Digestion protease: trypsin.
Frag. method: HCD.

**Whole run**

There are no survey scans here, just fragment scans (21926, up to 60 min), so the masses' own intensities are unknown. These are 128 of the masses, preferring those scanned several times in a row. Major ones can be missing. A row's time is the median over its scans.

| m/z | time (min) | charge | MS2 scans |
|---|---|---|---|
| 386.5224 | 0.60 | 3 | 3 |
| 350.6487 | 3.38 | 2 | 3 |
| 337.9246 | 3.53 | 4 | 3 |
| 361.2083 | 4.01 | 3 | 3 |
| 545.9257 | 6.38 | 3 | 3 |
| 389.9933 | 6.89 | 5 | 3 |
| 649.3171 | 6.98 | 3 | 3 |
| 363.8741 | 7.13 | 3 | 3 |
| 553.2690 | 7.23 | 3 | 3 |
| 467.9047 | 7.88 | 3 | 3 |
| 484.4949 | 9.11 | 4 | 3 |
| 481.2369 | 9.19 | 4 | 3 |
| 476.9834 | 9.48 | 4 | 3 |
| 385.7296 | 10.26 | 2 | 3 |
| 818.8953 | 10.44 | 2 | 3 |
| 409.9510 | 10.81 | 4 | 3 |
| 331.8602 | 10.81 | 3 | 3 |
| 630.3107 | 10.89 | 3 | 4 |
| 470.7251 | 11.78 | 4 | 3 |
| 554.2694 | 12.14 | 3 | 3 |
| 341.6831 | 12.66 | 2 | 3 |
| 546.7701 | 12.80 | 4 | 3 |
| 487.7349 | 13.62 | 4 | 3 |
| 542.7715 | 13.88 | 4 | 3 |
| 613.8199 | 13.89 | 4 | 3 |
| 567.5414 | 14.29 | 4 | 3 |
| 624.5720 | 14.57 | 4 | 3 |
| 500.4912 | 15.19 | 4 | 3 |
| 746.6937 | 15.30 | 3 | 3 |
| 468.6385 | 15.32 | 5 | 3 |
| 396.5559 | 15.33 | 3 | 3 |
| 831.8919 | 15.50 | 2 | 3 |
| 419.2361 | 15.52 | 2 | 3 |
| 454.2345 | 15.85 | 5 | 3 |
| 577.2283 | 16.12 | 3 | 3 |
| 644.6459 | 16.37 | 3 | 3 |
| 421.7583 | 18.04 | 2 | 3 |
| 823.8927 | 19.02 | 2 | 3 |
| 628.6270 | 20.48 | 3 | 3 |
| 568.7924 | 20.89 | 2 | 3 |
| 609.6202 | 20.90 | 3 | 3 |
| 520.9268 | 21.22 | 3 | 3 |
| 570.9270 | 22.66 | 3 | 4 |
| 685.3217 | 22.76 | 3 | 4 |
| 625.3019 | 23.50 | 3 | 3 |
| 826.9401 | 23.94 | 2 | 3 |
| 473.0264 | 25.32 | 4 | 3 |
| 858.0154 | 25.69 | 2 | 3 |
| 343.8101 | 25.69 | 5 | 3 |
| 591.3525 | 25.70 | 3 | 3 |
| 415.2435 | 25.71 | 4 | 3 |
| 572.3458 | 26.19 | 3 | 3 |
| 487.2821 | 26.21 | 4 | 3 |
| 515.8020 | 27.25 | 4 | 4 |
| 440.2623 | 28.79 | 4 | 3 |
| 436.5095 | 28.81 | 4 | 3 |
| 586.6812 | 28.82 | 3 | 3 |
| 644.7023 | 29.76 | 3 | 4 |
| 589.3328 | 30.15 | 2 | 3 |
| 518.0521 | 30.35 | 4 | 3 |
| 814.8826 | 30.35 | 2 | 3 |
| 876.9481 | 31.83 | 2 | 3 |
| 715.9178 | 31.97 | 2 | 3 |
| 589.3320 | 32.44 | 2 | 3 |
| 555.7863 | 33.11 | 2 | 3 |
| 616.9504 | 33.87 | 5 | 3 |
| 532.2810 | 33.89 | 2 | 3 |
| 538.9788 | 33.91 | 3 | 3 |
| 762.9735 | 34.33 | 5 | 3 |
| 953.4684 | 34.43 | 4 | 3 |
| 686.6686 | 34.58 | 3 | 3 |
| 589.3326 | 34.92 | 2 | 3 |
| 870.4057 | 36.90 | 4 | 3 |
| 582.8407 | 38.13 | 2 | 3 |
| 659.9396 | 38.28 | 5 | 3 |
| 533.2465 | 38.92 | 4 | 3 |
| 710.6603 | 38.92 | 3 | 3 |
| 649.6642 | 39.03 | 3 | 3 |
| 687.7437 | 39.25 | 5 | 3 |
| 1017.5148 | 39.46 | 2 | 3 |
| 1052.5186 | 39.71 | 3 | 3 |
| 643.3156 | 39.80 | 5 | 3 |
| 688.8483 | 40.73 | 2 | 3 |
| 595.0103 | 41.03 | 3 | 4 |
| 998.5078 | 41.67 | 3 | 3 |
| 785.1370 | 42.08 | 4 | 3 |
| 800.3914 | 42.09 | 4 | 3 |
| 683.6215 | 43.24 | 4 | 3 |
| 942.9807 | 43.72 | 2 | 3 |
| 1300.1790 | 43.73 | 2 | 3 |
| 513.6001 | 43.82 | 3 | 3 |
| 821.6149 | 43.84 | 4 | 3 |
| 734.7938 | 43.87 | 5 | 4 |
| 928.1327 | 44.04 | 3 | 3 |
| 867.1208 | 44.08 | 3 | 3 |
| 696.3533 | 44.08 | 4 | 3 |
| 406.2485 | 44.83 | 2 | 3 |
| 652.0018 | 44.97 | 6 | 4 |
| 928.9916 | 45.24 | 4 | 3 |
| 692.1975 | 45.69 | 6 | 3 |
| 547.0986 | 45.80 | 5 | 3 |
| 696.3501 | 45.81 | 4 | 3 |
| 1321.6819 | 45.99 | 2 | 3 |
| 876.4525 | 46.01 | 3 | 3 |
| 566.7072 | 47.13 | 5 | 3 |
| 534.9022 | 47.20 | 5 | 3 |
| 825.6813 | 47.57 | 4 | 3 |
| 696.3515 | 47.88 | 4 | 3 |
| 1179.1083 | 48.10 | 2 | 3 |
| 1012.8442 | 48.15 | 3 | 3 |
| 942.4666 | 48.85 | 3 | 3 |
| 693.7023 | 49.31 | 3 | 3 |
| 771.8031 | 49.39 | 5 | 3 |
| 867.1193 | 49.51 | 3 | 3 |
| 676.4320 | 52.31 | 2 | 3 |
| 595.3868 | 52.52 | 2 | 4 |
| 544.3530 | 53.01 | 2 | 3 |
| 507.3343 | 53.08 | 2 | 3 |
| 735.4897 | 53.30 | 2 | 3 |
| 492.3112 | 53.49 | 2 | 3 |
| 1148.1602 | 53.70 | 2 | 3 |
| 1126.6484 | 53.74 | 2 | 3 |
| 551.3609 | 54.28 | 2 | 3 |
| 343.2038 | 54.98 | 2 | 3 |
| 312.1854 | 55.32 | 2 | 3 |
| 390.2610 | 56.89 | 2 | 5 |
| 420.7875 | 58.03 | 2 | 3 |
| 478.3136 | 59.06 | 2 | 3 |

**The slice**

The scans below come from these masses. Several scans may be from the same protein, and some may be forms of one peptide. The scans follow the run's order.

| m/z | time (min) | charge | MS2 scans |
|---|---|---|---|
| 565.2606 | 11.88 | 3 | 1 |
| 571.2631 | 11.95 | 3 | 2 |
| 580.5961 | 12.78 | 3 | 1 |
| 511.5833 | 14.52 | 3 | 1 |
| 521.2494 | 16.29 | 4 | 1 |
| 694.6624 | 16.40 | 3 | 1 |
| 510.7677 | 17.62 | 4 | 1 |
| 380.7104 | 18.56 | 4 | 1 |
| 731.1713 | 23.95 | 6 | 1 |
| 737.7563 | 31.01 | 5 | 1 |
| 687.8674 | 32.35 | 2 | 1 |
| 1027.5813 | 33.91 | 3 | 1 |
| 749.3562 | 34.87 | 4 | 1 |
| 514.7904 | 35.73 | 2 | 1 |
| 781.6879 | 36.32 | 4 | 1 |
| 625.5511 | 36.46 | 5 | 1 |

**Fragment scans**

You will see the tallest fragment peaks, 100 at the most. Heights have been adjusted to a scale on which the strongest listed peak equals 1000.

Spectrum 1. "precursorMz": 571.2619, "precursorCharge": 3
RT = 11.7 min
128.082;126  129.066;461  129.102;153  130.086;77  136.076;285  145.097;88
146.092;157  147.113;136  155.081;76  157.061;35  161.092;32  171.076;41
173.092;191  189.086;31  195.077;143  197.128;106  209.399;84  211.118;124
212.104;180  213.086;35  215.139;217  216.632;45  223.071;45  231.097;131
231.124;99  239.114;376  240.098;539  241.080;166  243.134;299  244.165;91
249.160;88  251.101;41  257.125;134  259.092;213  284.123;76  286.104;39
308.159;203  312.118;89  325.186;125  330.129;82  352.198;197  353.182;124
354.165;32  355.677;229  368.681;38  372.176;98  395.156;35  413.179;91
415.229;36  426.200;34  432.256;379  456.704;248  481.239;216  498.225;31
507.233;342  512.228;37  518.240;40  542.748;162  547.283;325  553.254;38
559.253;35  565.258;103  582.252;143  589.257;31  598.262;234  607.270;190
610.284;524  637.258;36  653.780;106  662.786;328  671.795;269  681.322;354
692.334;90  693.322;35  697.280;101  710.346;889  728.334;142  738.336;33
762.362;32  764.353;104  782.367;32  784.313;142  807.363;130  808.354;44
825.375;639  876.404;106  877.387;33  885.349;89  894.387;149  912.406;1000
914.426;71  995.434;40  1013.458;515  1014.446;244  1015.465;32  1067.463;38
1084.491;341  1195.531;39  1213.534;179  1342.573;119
Proposed peptide: QQIEEATSDYDREK (secure)
Interpreted peaks:
147.113  y_1
432.256  y_3
216.632  y_3^2
547.283  y_4
710.346  y_5
355.677  y_5^2
825.375  y_6
912.406  y_7
456.704  y_7^2
1013.458  y_8
507.233  y_8^2
1084.491  y_9
542.748  y_9^2
1213.534  y_10
607.270  y_10^2
1342.573  y_11
671.795  y_11^2
728.334  y_12^2
257.125  b_2
129.102  y_1-18
130.086  y_1-17
415.229  y_3-17
692.334  y_5-18
693.322  y_5-17
807.363  y_6-18
808.354  y_6-17
894.387  y_7-18
995.434  y_8-18
498.225  y_8-18^2
1067.463  y_9-17
1195.531  y_10-18
598.262  y_10-18^2
662.786  y_11-18^2
239.114  b_2-18
240.098  b_2-17
352.198  b_3-18
353.182  b_3-17
481.239  b_4-18
610.284  b_5-18
681.322  b_6-18
782.367  b_7-18
565.258  parent-18^3
145.097  internal-AT-28
155.081  internal-AT-18
161.092  internal-TS-28
171.076  internal-TS-18
173.092  internal-AT
189.086  internal-TS
215.139  internal-IE-28
231.097  internal-EE-28
241.080  internal-EE-18
243.134  internal-IE
259.092  internal-EE
312.118  internal-EEA-18
330.129  internal-EEA
354.165  internal-IEE-18
372.176  internal-IEE
136.076  imm(Y)

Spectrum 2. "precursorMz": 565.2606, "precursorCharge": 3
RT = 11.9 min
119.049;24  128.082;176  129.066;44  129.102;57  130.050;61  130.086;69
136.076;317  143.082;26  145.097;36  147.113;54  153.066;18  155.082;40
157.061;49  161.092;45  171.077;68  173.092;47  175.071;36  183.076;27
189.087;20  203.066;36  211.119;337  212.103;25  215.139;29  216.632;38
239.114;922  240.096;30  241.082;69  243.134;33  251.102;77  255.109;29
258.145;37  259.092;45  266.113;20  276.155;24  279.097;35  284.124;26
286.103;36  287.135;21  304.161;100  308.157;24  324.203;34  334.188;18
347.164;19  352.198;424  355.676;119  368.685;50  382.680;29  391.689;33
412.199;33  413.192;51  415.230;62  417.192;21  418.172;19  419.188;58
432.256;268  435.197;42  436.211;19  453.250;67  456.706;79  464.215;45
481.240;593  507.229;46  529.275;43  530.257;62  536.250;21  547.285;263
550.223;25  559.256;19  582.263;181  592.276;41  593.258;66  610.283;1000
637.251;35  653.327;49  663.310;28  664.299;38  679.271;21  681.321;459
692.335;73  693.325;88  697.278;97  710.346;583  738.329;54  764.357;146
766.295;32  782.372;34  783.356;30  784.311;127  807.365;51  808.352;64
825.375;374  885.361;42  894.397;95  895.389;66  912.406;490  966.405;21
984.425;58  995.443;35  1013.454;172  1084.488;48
Compared with scan 1, the neutral mass is about 18.00 Da lighter. The peaks in common include scan 1's y_5, y_5^2, y_6, y_7, y_7^2, y_8, y_8^2 and y_9.
Proposed peptide: QQIE(-h2o)EATSDYDREK (uncertain); or QQIEE(-h2o)ATSDYDREK (outside chance)
Too few site-determining ions to place the modification firmly.
Interpreted peaks under the best match:
147.113  y_1
276.155  y_2
432.256  y_3
216.632  y_3^2
547.285  y_4
710.346  y_5
355.676  y_5^2
825.375  y_6
413.192  y_6^2
912.406  y_7
456.706  y_7^2
1013.454  y_8
507.229  y_8^2
1084.488  y_9
783.356  y_13^2
481.240  b_4
610.283  b_5
681.321  b_6
782.372  b_7
984.425  b_9
129.102  y_1-18
130.086  y_1-17
258.145  y_2-18
415.230  y_3-17
529.275  y_4-18
530.257  y_4-17
692.335  y_5-18
693.325  y_5-17
347.164  y_5-17^2
807.365  y_6-18
808.352  y_6-17
894.397  y_7-18
995.443  y_8-18
239.114  b_2-18
240.096  b_2-17
352.198  b_3-18
464.215  b_4-17
592.276  b_5-18
593.258  b_5-17
663.310  b_6-18
664.299  b_6-17
764.357  b_7-18
653.327  a_6
559.256  parent-18^3
145.097  internal-AT-28
155.082  internal-AT-18
161.092  internal-TS-28
171.077  internal-TS-18
173.092  internal-AT
175.071  internal-SD-28
189.087  internal-TS
203.066  internal-SD
241.082  internal-E(-h2o)E
251.102  internal-DY-28
279.097  internal-DY
435.197  internal-YDR
550.223  internal-DYDR
136.076  imm(Y)

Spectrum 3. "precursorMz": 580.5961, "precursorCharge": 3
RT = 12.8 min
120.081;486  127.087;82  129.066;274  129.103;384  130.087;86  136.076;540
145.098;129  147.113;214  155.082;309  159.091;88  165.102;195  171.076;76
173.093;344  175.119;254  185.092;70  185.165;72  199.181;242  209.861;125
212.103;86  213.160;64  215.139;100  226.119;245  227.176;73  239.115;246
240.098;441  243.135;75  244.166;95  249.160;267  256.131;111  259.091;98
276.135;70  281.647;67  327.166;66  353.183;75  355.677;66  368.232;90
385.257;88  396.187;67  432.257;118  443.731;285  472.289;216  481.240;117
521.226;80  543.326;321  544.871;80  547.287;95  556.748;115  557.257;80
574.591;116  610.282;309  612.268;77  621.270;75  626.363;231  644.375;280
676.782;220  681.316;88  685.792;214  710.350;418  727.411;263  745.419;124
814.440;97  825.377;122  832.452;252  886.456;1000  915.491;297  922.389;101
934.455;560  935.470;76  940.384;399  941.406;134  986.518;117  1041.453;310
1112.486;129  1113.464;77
Compared with scan 1, this peptide measures about 28.00 Da heavier. Recurring here: scan 1's y_1, y_3, y_4, y_5, y_5^2 and y_6. Moved by the same mass, divided by the ion's charge: that scan's y_8 to 1041.453, y_8^2 to 521.226, y_9 to 1112.486, y_9^2 to 556.748, y_10^2 to 621.270.
Proposed peptide: QQIEEATS(fo)DYDREK (probable)
Interpreted peaks:
147.113  y_1
432.257  y_3
547.287  y_4
710.350  y_5
355.677  y_5^2
825.377  y_6
1041.453  y_8
521.226  y_8^2
1112.486  y_9
556.748  y_9^2
621.270  y_10^2
685.792  y_11^2
129.103  y_1-18
130.087  y_1-17
922.389  y_7-18
612.268  y_10-18^2
676.782  y_11-18^2
239.115  b_2-18
240.098  b_2-17
353.183  b_3-17
481.240  b_4-18
610.282  b_5-18
681.316  b_6-18
574.591  parent-18^3
136.076  imm(Y)

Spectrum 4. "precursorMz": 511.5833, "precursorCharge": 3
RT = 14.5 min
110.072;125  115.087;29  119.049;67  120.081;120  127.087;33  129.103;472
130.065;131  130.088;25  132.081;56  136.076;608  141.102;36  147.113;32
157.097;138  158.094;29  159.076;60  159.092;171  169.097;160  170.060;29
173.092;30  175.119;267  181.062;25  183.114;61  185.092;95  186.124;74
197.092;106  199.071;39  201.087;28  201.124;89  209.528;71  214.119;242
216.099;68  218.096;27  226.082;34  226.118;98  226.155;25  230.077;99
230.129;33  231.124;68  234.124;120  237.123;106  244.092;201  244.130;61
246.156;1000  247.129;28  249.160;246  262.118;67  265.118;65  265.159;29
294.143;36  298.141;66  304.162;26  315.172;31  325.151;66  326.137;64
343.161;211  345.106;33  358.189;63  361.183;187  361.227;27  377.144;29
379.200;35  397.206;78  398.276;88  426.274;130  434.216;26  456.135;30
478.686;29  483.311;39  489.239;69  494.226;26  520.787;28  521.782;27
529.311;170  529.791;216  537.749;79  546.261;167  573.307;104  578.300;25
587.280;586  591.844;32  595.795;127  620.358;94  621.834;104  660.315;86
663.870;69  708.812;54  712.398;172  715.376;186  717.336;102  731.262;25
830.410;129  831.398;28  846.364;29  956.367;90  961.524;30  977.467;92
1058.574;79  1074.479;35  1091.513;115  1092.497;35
Proposed peptide: VNEVNFDKPEN(deam)AR (secure)
Interpreted peaks:
175.119  y_1
246.156  y_2
361.183  y_3
587.280  y_5
294.143  y_5^2
715.376  y_6
358.189  y_6^2
830.410  y_7
977.467  y_8
489.239  y_8^2
1091.513  y_9
546.261  y_9^2
595.795  y_10^2
660.315  y_11^2
717.336  y_12^2
214.119  b_2
343.161  b_3
158.094  y_1-17
1074.479  y_9-17
537.749  y_9-17^2
197.092  b_2-17
325.151  b_3-18
326.137  b_3-17
186.124  a_2
216.099  internal-NE-28
226.082  internal-NE-18
226.155  internal-KP
234.124  internal-NF-28
244.092  internal-NE
244.130  internal-DK
262.118  internal-NF
377.144  internal-NFD
120.081  imm(F)

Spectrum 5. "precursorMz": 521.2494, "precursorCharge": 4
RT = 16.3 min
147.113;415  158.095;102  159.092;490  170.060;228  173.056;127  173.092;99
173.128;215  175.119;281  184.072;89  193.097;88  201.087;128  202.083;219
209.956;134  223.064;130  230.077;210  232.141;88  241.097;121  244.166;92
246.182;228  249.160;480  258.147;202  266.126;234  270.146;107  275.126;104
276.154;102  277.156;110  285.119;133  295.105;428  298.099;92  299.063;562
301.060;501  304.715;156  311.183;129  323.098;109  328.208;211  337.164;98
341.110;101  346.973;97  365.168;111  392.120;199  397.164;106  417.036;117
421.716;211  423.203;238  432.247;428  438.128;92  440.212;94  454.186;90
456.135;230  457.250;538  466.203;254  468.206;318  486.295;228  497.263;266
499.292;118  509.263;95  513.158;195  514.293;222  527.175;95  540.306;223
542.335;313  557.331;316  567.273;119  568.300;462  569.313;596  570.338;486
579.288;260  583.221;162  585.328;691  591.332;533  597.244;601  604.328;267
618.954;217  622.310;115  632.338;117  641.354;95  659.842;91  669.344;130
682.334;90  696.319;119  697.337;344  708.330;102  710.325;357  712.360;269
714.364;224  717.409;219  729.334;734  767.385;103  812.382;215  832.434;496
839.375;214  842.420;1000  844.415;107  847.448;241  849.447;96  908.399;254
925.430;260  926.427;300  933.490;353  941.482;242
Proposed peptide: MGAHAEIESNTVIC(cam)HGVEK (secure)
Interpreted peaks:
147.113  y_1
276.154  y_2
432.247  y_4
569.313  y_5
729.334  y_6
365.168  y_6^2
842.420  y_7
421.716  y_7^2
941.482  y_8
622.310  y_11^2
397.164  b_4
468.206  b_5
597.244  b_6
710.325  b_7
839.375  b_8
258.147  y_2-18
908.399  b_9-18
440.212  a_5
682.334  a_7
266.126  internal-GAH
337.164  internal-GAHA
454.186  internal-C(cam)HGV
Likely interfering peptide: RSVNIFDKTGAEVK (3+, m/z 521.95): y_2 246.182, b_4 457.250, b_5 570.338, y_6 604.328, b_6 717.409, b_7 832.434, y_8 847.448

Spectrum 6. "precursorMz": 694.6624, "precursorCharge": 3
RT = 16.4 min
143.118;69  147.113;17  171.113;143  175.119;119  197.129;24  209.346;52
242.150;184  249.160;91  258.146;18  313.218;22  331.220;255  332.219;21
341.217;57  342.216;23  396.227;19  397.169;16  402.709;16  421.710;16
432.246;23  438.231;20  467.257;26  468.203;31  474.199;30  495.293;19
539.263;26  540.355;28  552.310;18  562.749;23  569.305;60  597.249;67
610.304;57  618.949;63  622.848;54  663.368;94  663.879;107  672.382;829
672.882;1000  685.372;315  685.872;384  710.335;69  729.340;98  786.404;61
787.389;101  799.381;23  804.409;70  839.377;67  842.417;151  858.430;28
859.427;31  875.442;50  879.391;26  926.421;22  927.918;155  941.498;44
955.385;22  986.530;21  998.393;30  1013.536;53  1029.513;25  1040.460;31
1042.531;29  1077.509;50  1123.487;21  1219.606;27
Same neutral mass as scan 5, at another charge and at about the same time. Shared peaks include scan 5's b_8, y_1, y_4, y_5, y_6, y_7, y_7^2 and y_8.
Proposed peptide: MGAHAEIESNTVIC(cam)HGVEK (probable)
Interpreted peaks:
147.113  y_1
432.246  y_4
569.305  y_5
729.340  y_6
842.417  y_7
421.710  y_7^2
941.498  y_8
1042.531  y_9
397.169  b_4
468.203  b_5
597.249  b_6
710.335  b_7
839.377  b_8
926.421  b_9
1040.460  b_10
258.146  y_2-18
799.381  y_14-17^2
1123.487  b_11-18
562.749  b_11-17^2

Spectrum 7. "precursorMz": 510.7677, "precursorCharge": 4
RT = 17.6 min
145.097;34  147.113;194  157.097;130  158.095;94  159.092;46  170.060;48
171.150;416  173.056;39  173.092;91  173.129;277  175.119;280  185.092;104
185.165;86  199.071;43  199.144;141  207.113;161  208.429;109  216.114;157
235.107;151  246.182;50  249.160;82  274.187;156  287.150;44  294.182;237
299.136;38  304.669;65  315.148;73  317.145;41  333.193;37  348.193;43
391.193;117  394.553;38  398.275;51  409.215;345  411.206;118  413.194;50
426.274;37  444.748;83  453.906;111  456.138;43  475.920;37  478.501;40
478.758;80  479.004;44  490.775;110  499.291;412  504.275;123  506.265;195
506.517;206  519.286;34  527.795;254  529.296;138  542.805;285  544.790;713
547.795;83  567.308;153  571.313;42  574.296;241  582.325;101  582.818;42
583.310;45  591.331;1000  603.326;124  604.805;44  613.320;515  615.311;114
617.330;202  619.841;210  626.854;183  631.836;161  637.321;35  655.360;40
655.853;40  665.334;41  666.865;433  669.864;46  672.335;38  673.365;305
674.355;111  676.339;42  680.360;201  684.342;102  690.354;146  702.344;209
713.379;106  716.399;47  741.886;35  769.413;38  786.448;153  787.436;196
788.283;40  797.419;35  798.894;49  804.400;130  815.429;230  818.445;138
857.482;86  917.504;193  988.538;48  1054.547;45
Proposed peptide: ESRIESLHAEREVLSER (secure)
Interpreted peaks:
175.119  y_1
391.193  y_3
504.275  y_4
444.748  y_7^2
544.790  y_9^2
613.320  y_10^2
409.215  y_10^3
669.864  y_11^2
713.379  y_12^2
475.920  y_12^3
615.311  b_5
702.344  b_6
815.429  b_7
158.095  y_1-17
604.805  y_10-17^2
199.071  b_2-18
797.419  b_7-18
787.436  a_7
506.265  parent-18^4
506.517  parent-17^4

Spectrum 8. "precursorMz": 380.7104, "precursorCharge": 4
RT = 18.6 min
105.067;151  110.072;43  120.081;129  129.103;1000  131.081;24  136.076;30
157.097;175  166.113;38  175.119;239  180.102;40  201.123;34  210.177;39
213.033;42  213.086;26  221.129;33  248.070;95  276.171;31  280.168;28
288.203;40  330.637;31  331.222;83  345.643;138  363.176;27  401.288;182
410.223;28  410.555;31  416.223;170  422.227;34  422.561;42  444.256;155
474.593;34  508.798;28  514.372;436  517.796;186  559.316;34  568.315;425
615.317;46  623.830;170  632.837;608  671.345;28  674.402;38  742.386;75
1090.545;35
Proposed peptide: VGVETFKAEVERR (secure)
Interpreted peaks:
175.119  y_1
331.222  y_2
166.113  y_2^2
280.168  y_4^2
444.256  y_7^2
517.796  y_8^2
568.315  y_9^2
632.837  y_10^2
422.227  y_10^3
157.097  b_2
671.345  y_5-17
742.386  y_6-17
559.316  y_9-18^2
623.830  y_10-18^2
615.317  b_6-18
129.103  a_2
276.171  internal-FK
120.081  imm(F)
422.561  y_10^3 13C

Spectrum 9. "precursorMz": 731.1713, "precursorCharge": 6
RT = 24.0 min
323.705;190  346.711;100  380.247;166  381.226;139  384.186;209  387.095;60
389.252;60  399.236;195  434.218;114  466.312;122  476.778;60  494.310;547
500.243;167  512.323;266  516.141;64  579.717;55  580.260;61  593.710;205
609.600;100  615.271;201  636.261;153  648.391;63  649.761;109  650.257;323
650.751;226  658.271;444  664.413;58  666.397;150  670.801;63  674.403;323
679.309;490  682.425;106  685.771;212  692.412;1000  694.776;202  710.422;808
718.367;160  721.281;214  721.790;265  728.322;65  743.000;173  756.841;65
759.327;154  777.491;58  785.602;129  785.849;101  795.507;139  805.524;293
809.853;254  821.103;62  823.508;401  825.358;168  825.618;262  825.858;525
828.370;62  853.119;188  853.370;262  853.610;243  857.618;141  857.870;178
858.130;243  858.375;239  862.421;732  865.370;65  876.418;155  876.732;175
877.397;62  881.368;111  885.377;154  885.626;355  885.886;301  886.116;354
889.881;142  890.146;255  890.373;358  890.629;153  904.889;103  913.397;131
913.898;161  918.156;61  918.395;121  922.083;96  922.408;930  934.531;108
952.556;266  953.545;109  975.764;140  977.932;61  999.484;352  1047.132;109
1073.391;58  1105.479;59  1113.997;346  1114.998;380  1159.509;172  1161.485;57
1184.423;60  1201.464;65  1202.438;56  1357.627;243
Proposed peptide: EIRIPTLEEC(cam)DVC(cam)HGSGAKPGTQPQTC(cam)PTC(cam)HGSGQVQMR selected as M+3 (probable)
Interpreted peaks:
434.218  y_3
718.367  y_6
862.421  y_8
999.484  y_9
500.243  y_9^2
1159.509  y_10
580.260  y_10^2
1357.627  y_12
679.309  y_12^2
759.327  y_13^2
809.853  y_14^2
922.408  y_16^2
615.271  y_16^3
1113.997  y_20^2
743.000  y_20^3
922.083  y_26^3
399.236  b_3
512.323  b_4
710.422  b_6
823.508  b_7
952.556  b_8
476.778  b_8^2
670.801  y_12-17^2
865.370  y_15-17^2
913.397  y_16-18^2
913.898  y_16-17^2
977.932  y_17-17^2
1105.479  y_20-17^2
381.226  b_3-18
494.310  b_4-18
692.412  b_6-18
346.711  b_6-18^2
934.531  b_8-18
682.425  a_6
795.507  a_7
384.186  internal-PGTQ

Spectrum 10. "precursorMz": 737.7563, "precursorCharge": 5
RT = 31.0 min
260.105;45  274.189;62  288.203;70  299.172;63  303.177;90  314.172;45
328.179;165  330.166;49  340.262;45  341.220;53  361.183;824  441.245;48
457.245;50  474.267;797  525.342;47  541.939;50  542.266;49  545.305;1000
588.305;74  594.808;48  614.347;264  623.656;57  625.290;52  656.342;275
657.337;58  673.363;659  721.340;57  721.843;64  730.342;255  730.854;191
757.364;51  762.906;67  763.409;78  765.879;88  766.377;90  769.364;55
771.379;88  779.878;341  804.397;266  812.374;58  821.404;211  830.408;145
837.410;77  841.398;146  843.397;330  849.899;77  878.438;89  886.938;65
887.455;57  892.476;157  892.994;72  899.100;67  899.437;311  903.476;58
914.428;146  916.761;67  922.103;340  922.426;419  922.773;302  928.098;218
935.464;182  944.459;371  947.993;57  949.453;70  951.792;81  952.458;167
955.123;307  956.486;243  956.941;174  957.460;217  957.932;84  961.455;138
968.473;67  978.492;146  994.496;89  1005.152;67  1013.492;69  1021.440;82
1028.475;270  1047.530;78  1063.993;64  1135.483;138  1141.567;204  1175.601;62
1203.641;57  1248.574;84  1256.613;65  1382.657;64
Proposed peptide: EIDGRKQEPYENVTLDVEEQHQGSVMQALGER (secure)
Interpreted peaks:
361.183  y_3
474.267  y_4
545.305  y_5
673.363  y_6
804.397  y_7
903.476  y_8
1047.530  y_10
1175.601  y_11
588.305  y_11^2
849.899  y_15^2
899.437  y_16^2
956.941  y_17^2
1013.492  y_18^2
1063.993  y_19^2
956.486  b_8
730.342  b_12^2
779.878  b_13^2
830.408  b_14^2
886.938  b_15^2
944.459  b_16^2
837.410  b_21^3
899.100  b_23^3
928.098  b_24^3
457.245  y_4-17
656.342  y_6-17
328.179  y_6-18^2
841.398  y_15-17^2
721.340  b_12-18^2
721.843  b_12-17^2
771.379  b_13-17^2
821.404  b_14-18^2
878.438  b_15-17^2
935.464  b_16-18^2
1382.657  b_24-18^2
330.166  a_3
260.105  internal-MQ

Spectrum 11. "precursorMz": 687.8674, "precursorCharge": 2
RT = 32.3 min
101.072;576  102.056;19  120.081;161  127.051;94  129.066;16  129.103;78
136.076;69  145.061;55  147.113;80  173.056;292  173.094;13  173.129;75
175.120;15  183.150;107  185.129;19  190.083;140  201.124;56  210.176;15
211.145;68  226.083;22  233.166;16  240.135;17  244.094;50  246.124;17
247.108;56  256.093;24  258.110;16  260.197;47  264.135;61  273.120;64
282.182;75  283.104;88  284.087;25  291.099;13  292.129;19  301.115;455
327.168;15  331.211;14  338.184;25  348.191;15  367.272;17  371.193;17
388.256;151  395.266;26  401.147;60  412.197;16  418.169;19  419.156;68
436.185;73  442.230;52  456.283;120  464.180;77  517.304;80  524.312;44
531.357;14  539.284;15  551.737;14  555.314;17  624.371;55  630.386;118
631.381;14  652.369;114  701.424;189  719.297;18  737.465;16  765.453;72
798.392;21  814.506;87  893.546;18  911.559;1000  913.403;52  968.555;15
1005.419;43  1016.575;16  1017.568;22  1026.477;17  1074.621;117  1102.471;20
Proposed peptide: GDQYPIALEGALK (secure)
Interpreted peaks:
147.113  y_1
260.197  y_2
388.256  y_4
517.304  y_5
630.386  y_6
701.424  y_7
814.506  y_8
911.559  y_9
456.283  y_9^2
1074.621  y_10
173.056  b_2
301.115  b_3
464.180  b_4
129.103  y_1-18
893.546  y_9-18
283.104  b_3-18
284.087  b_3-17
145.061  a_2
273.120  a_3
436.185  a_4
129.066  internal-GA
183.150  internal-PI-28
185.129  internal-IA
211.145  internal-PI
244.094  internal-DQ
258.110  internal-EGA
264.135  internal-QY-28
282.182  internal-PIA
292.129  internal-QY
371.193  internal-ALEG
395.266  internal-PIAL
524.312  internal-PIALE
101.072  imm(Q)
102.056  imm(E)
136.076  imm(Y)

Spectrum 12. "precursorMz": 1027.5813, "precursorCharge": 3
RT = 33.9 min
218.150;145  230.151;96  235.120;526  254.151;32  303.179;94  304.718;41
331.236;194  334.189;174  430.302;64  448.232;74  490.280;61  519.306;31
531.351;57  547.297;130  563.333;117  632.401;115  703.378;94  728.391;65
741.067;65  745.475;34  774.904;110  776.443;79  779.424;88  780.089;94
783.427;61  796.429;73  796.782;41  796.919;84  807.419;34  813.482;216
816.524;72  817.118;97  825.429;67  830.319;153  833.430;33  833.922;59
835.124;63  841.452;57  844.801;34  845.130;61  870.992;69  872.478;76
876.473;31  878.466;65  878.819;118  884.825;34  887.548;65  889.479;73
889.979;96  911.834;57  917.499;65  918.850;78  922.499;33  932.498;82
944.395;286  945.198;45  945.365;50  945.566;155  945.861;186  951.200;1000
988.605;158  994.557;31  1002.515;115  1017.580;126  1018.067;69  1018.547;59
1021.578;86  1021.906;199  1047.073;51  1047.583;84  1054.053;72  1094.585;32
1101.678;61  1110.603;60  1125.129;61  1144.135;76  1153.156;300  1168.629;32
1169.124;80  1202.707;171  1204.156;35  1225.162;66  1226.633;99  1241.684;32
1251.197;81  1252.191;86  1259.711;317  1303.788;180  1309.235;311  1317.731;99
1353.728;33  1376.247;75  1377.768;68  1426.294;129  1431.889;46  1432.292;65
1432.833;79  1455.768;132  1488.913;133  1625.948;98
Proposed peptide: TKPHVNVGTIGHVDHGKTTLTAAITTVLAK (secure)
Interpreted peaks:
218.150  y_2
331.236  y_3
430.302  y_4
531.351  y_5
632.401  y_6
745.475  y_7
816.524  y_8
887.548  y_9
988.605  y_10
1101.678  y_11
1303.788  y_13
1431.889  y_14
1488.913  y_15
1625.948  y_16
813.482  y_16^2
870.992  y_17^2
1017.580  y_20^2
1153.156  y_23^2
1259.711  y_25^2
1309.235  y_26^2
1377.768  y_27^2
918.850  y_27^3
1426.294  y_28^2
951.200  y_28^3
230.151  b_2
563.333  b_5
776.443  b_7
1047.583  b_10
1241.684  b_12
1455.768  b_14
728.391  b_14^2
796.919  b_15^2
825.429  b_16^2
889.479  b_17^2
1047.073  b_20^2
1168.629  b_23^2
1225.162  b_24^2
1432.292  b_28^2
1144.135  y_23-18^2
1251.197  y_25-17^2
917.499  b_9-17
1021.578  parent-18^3
1021.906  parent-17^3
235.120  internal-PH
334.189  internal-PHV
448.232  internal-PHVN
547.297  internal-PHVNV
889.979  b_17^2 13C
1169.124  b_23^2 13C

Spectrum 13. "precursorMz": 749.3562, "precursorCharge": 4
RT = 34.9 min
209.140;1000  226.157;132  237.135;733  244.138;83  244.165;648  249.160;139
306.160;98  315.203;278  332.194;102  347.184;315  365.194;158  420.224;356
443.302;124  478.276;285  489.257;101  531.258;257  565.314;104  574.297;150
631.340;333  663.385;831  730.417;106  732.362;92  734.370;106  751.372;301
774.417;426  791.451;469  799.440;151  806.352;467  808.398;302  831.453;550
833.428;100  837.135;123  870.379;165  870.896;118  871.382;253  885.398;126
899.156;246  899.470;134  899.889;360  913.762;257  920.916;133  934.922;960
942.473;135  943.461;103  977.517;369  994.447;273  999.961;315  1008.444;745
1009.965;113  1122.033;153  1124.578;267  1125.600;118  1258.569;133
Proposed peptide: HVQLSGEGWDADRC(cam)WAFWQGYKAPK selected as M+2 (secure)
Interpreted peaks:
244.165  y_2
315.203  y_3
443.302  y_4
663.385  y_6
332.194  y_6^2
791.451  y_7
977.517  y_8
489.257  y_8^2
1124.578  y_9
942.473  y_15^2
999.961  y_16^2
237.135  b_2
365.194  b_3
478.276  b_4
565.314  b_5
751.372  b_7
808.398  b_8
806.352  b_14^2
934.922  b_16^2
1008.444  b_17^2
226.157  y_2-18
774.417  y_7-17
347.184  b_3-18
209.140  a_2
420.224  internal-GYKA

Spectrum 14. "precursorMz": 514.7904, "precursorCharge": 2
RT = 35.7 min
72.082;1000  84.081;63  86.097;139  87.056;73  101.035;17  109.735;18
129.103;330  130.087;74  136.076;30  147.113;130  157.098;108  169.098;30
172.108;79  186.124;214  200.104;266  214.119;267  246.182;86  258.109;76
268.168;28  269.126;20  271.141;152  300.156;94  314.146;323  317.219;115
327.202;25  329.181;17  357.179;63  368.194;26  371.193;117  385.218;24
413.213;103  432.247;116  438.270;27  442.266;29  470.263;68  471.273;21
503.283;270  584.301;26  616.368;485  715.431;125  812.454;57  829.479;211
Proposed peptide: (carb)-GVNVLADAVK (probable)
Interpreted peaks:
147.113  y_1
246.182  y_2
317.219  y_3
432.247  y_4
503.283  y_5
616.368  y_6
715.431  y_7
829.479  y_8
101.035  b_1
200.104  b_2
314.146  b_3
413.213  b_4
129.103  y_1-18
130.087  y_1-17
812.454  y_8-17
172.108  a_2
385.218  a_4
186.124  internal-VN-28
214.119  internal-VN
258.109  internal-ADA
300.156  internal-LAD
327.202  internal-NVL
357.179  internal-ADAV
371.193  internal-LADA
72.082  imm(V)
84.081  imm(K-17)
86.097  imm(L/I)
87.056  imm(N)

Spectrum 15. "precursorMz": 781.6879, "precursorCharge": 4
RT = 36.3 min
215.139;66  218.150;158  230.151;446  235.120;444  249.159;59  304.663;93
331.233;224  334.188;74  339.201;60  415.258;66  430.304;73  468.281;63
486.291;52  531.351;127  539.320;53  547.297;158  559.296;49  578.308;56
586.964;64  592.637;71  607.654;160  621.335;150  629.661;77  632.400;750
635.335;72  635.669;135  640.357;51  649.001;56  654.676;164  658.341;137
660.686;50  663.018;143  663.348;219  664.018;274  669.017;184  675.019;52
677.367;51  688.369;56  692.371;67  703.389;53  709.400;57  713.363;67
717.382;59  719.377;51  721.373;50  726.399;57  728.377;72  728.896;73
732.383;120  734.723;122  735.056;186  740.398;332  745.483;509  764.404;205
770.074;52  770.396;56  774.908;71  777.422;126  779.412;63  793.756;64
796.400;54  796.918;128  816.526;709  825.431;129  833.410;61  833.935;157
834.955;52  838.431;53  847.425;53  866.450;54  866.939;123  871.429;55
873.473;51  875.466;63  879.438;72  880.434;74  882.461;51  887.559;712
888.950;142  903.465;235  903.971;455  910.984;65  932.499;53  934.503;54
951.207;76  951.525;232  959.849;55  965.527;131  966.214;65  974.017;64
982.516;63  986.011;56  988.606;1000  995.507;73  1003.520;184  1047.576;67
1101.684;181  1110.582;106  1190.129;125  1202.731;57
Compared with scan 12, the neutral mass is about 43.00 Da heavier. The peaks in common include scan 12's y_4, y_5, y_6, y_7, y_8, y_9, y_10 and y_11. Moved by the same mass, divided by the ion's charge: that scan's b_17^2 to 910.984, b_23^2 to 1190.129, y_28^3 to 965.527.
Proposed peptide: TKPHVNVGTIGHVDHGK(carb)TTLTAAITTVLAK (probable)
Interpreted peaks:
218.150  y_2
331.233  y_3
430.304  y_4
531.351  y_5
632.400  y_6
745.483  y_7
816.526  y_8
887.559  y_9
988.606  y_10
1101.684  y_11
1202.731  y_12
965.527  y_28^3
230.151  b_2
677.367  b_6
934.503  b_9
1047.576  b_10
621.335  b_12^2
728.377  b_14^2
796.918  b_15^2
825.431  b_16^2
910.984  b_17^2
607.654  b_17^3
675.019  b_19^3
770.074  b_22^3
1190.129  b_23^2
793.756  b_23^3
486.291  y_10-17^2
719.377  b_14-18^2
1003.520  b_19-17^2
1110.582  b_21-17^2
777.422  parent-17^4
215.139  internal-TI
235.120  internal-PH
334.188  internal-PHV
415.258  internal-ITTV
547.297  internal-PHVNV

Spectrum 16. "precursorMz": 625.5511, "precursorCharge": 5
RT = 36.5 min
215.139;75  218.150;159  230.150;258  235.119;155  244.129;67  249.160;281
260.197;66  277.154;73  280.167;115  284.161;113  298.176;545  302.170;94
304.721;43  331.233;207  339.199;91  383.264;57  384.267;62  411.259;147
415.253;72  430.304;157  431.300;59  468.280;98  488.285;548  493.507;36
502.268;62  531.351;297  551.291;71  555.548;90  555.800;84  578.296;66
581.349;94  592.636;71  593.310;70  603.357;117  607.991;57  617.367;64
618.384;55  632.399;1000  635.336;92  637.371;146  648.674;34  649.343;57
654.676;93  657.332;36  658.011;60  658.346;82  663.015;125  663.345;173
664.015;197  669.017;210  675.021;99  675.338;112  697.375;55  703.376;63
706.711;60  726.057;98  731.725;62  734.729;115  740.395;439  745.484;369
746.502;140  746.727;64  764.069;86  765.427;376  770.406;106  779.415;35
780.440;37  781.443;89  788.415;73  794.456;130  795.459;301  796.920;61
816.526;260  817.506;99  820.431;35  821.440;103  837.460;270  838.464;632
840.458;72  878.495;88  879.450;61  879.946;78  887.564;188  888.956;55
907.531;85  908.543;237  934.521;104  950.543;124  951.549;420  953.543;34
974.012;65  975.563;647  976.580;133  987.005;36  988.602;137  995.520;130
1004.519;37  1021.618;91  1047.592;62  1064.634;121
Proposed peptide: TKPHVNVGTIGHVDHGK(carb)TTLTAAITTVLAK (outside chance)
Interpreted peaks:
218.150  y_2
331.233  y_3
430.304  y_4
531.351  y_5
632.399  y_6
745.484  y_7
816.526  y_8
887.564  y_9
988.602  y_10
230.150  b_2
934.521  b_9
1047.592  b_10
796.920  b_15^2
675.021  b_19^3
788.415  b_15-17^2
244.129  internal-TAA
284.161  internal-TTV-18
302.170  internal-TTV
415.253  internal-ITTV

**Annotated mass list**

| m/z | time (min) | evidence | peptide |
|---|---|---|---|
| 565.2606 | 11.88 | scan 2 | QQIE(-h2o)EATSDYDREK (uncertain) |
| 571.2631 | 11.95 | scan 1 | QQIEEATSDYDREK |
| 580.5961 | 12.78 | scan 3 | QQIEEATS(fo)DYDREK |
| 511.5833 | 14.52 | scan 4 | VNEVNFDKPEN(deam)AR |
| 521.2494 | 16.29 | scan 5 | MGAHAEIESNTVIC(cam)HGVEK |
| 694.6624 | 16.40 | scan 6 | MGAHAEIESNTVIC(cam)HGVEK |
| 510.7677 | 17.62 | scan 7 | ESRIESLHAEREVLSER |
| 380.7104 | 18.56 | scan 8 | VGVETFKAEVERR |
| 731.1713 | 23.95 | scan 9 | EIRIPTLEEC(cam)DVC(cam)HGSGAKPGTQPQTC(cam)PTC(cam)HGSGQVQMR selected as M+3 |
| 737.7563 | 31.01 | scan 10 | EIDGRKQEPYENVTLDVEEQHQGSVMQALGER |
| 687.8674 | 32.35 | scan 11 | GDQYPIALEGALK |
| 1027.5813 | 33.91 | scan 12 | TKPHVNVGTIGHVDHGKTTLTAAITTVLAK |
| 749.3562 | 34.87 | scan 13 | HVQLSGEGWDADRC(cam)WAFWQGYKAPK selected as M+2 |
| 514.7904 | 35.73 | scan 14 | (carb)-GVNVLADAVK |
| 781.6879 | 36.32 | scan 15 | TKPHVNVGTIGHVDHGK(carb)TTLTAAITTVLAK |
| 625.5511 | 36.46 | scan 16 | TKPHVNVGTIGHVDHGK(carb)TTLTAAITTVLAK (only a guess) |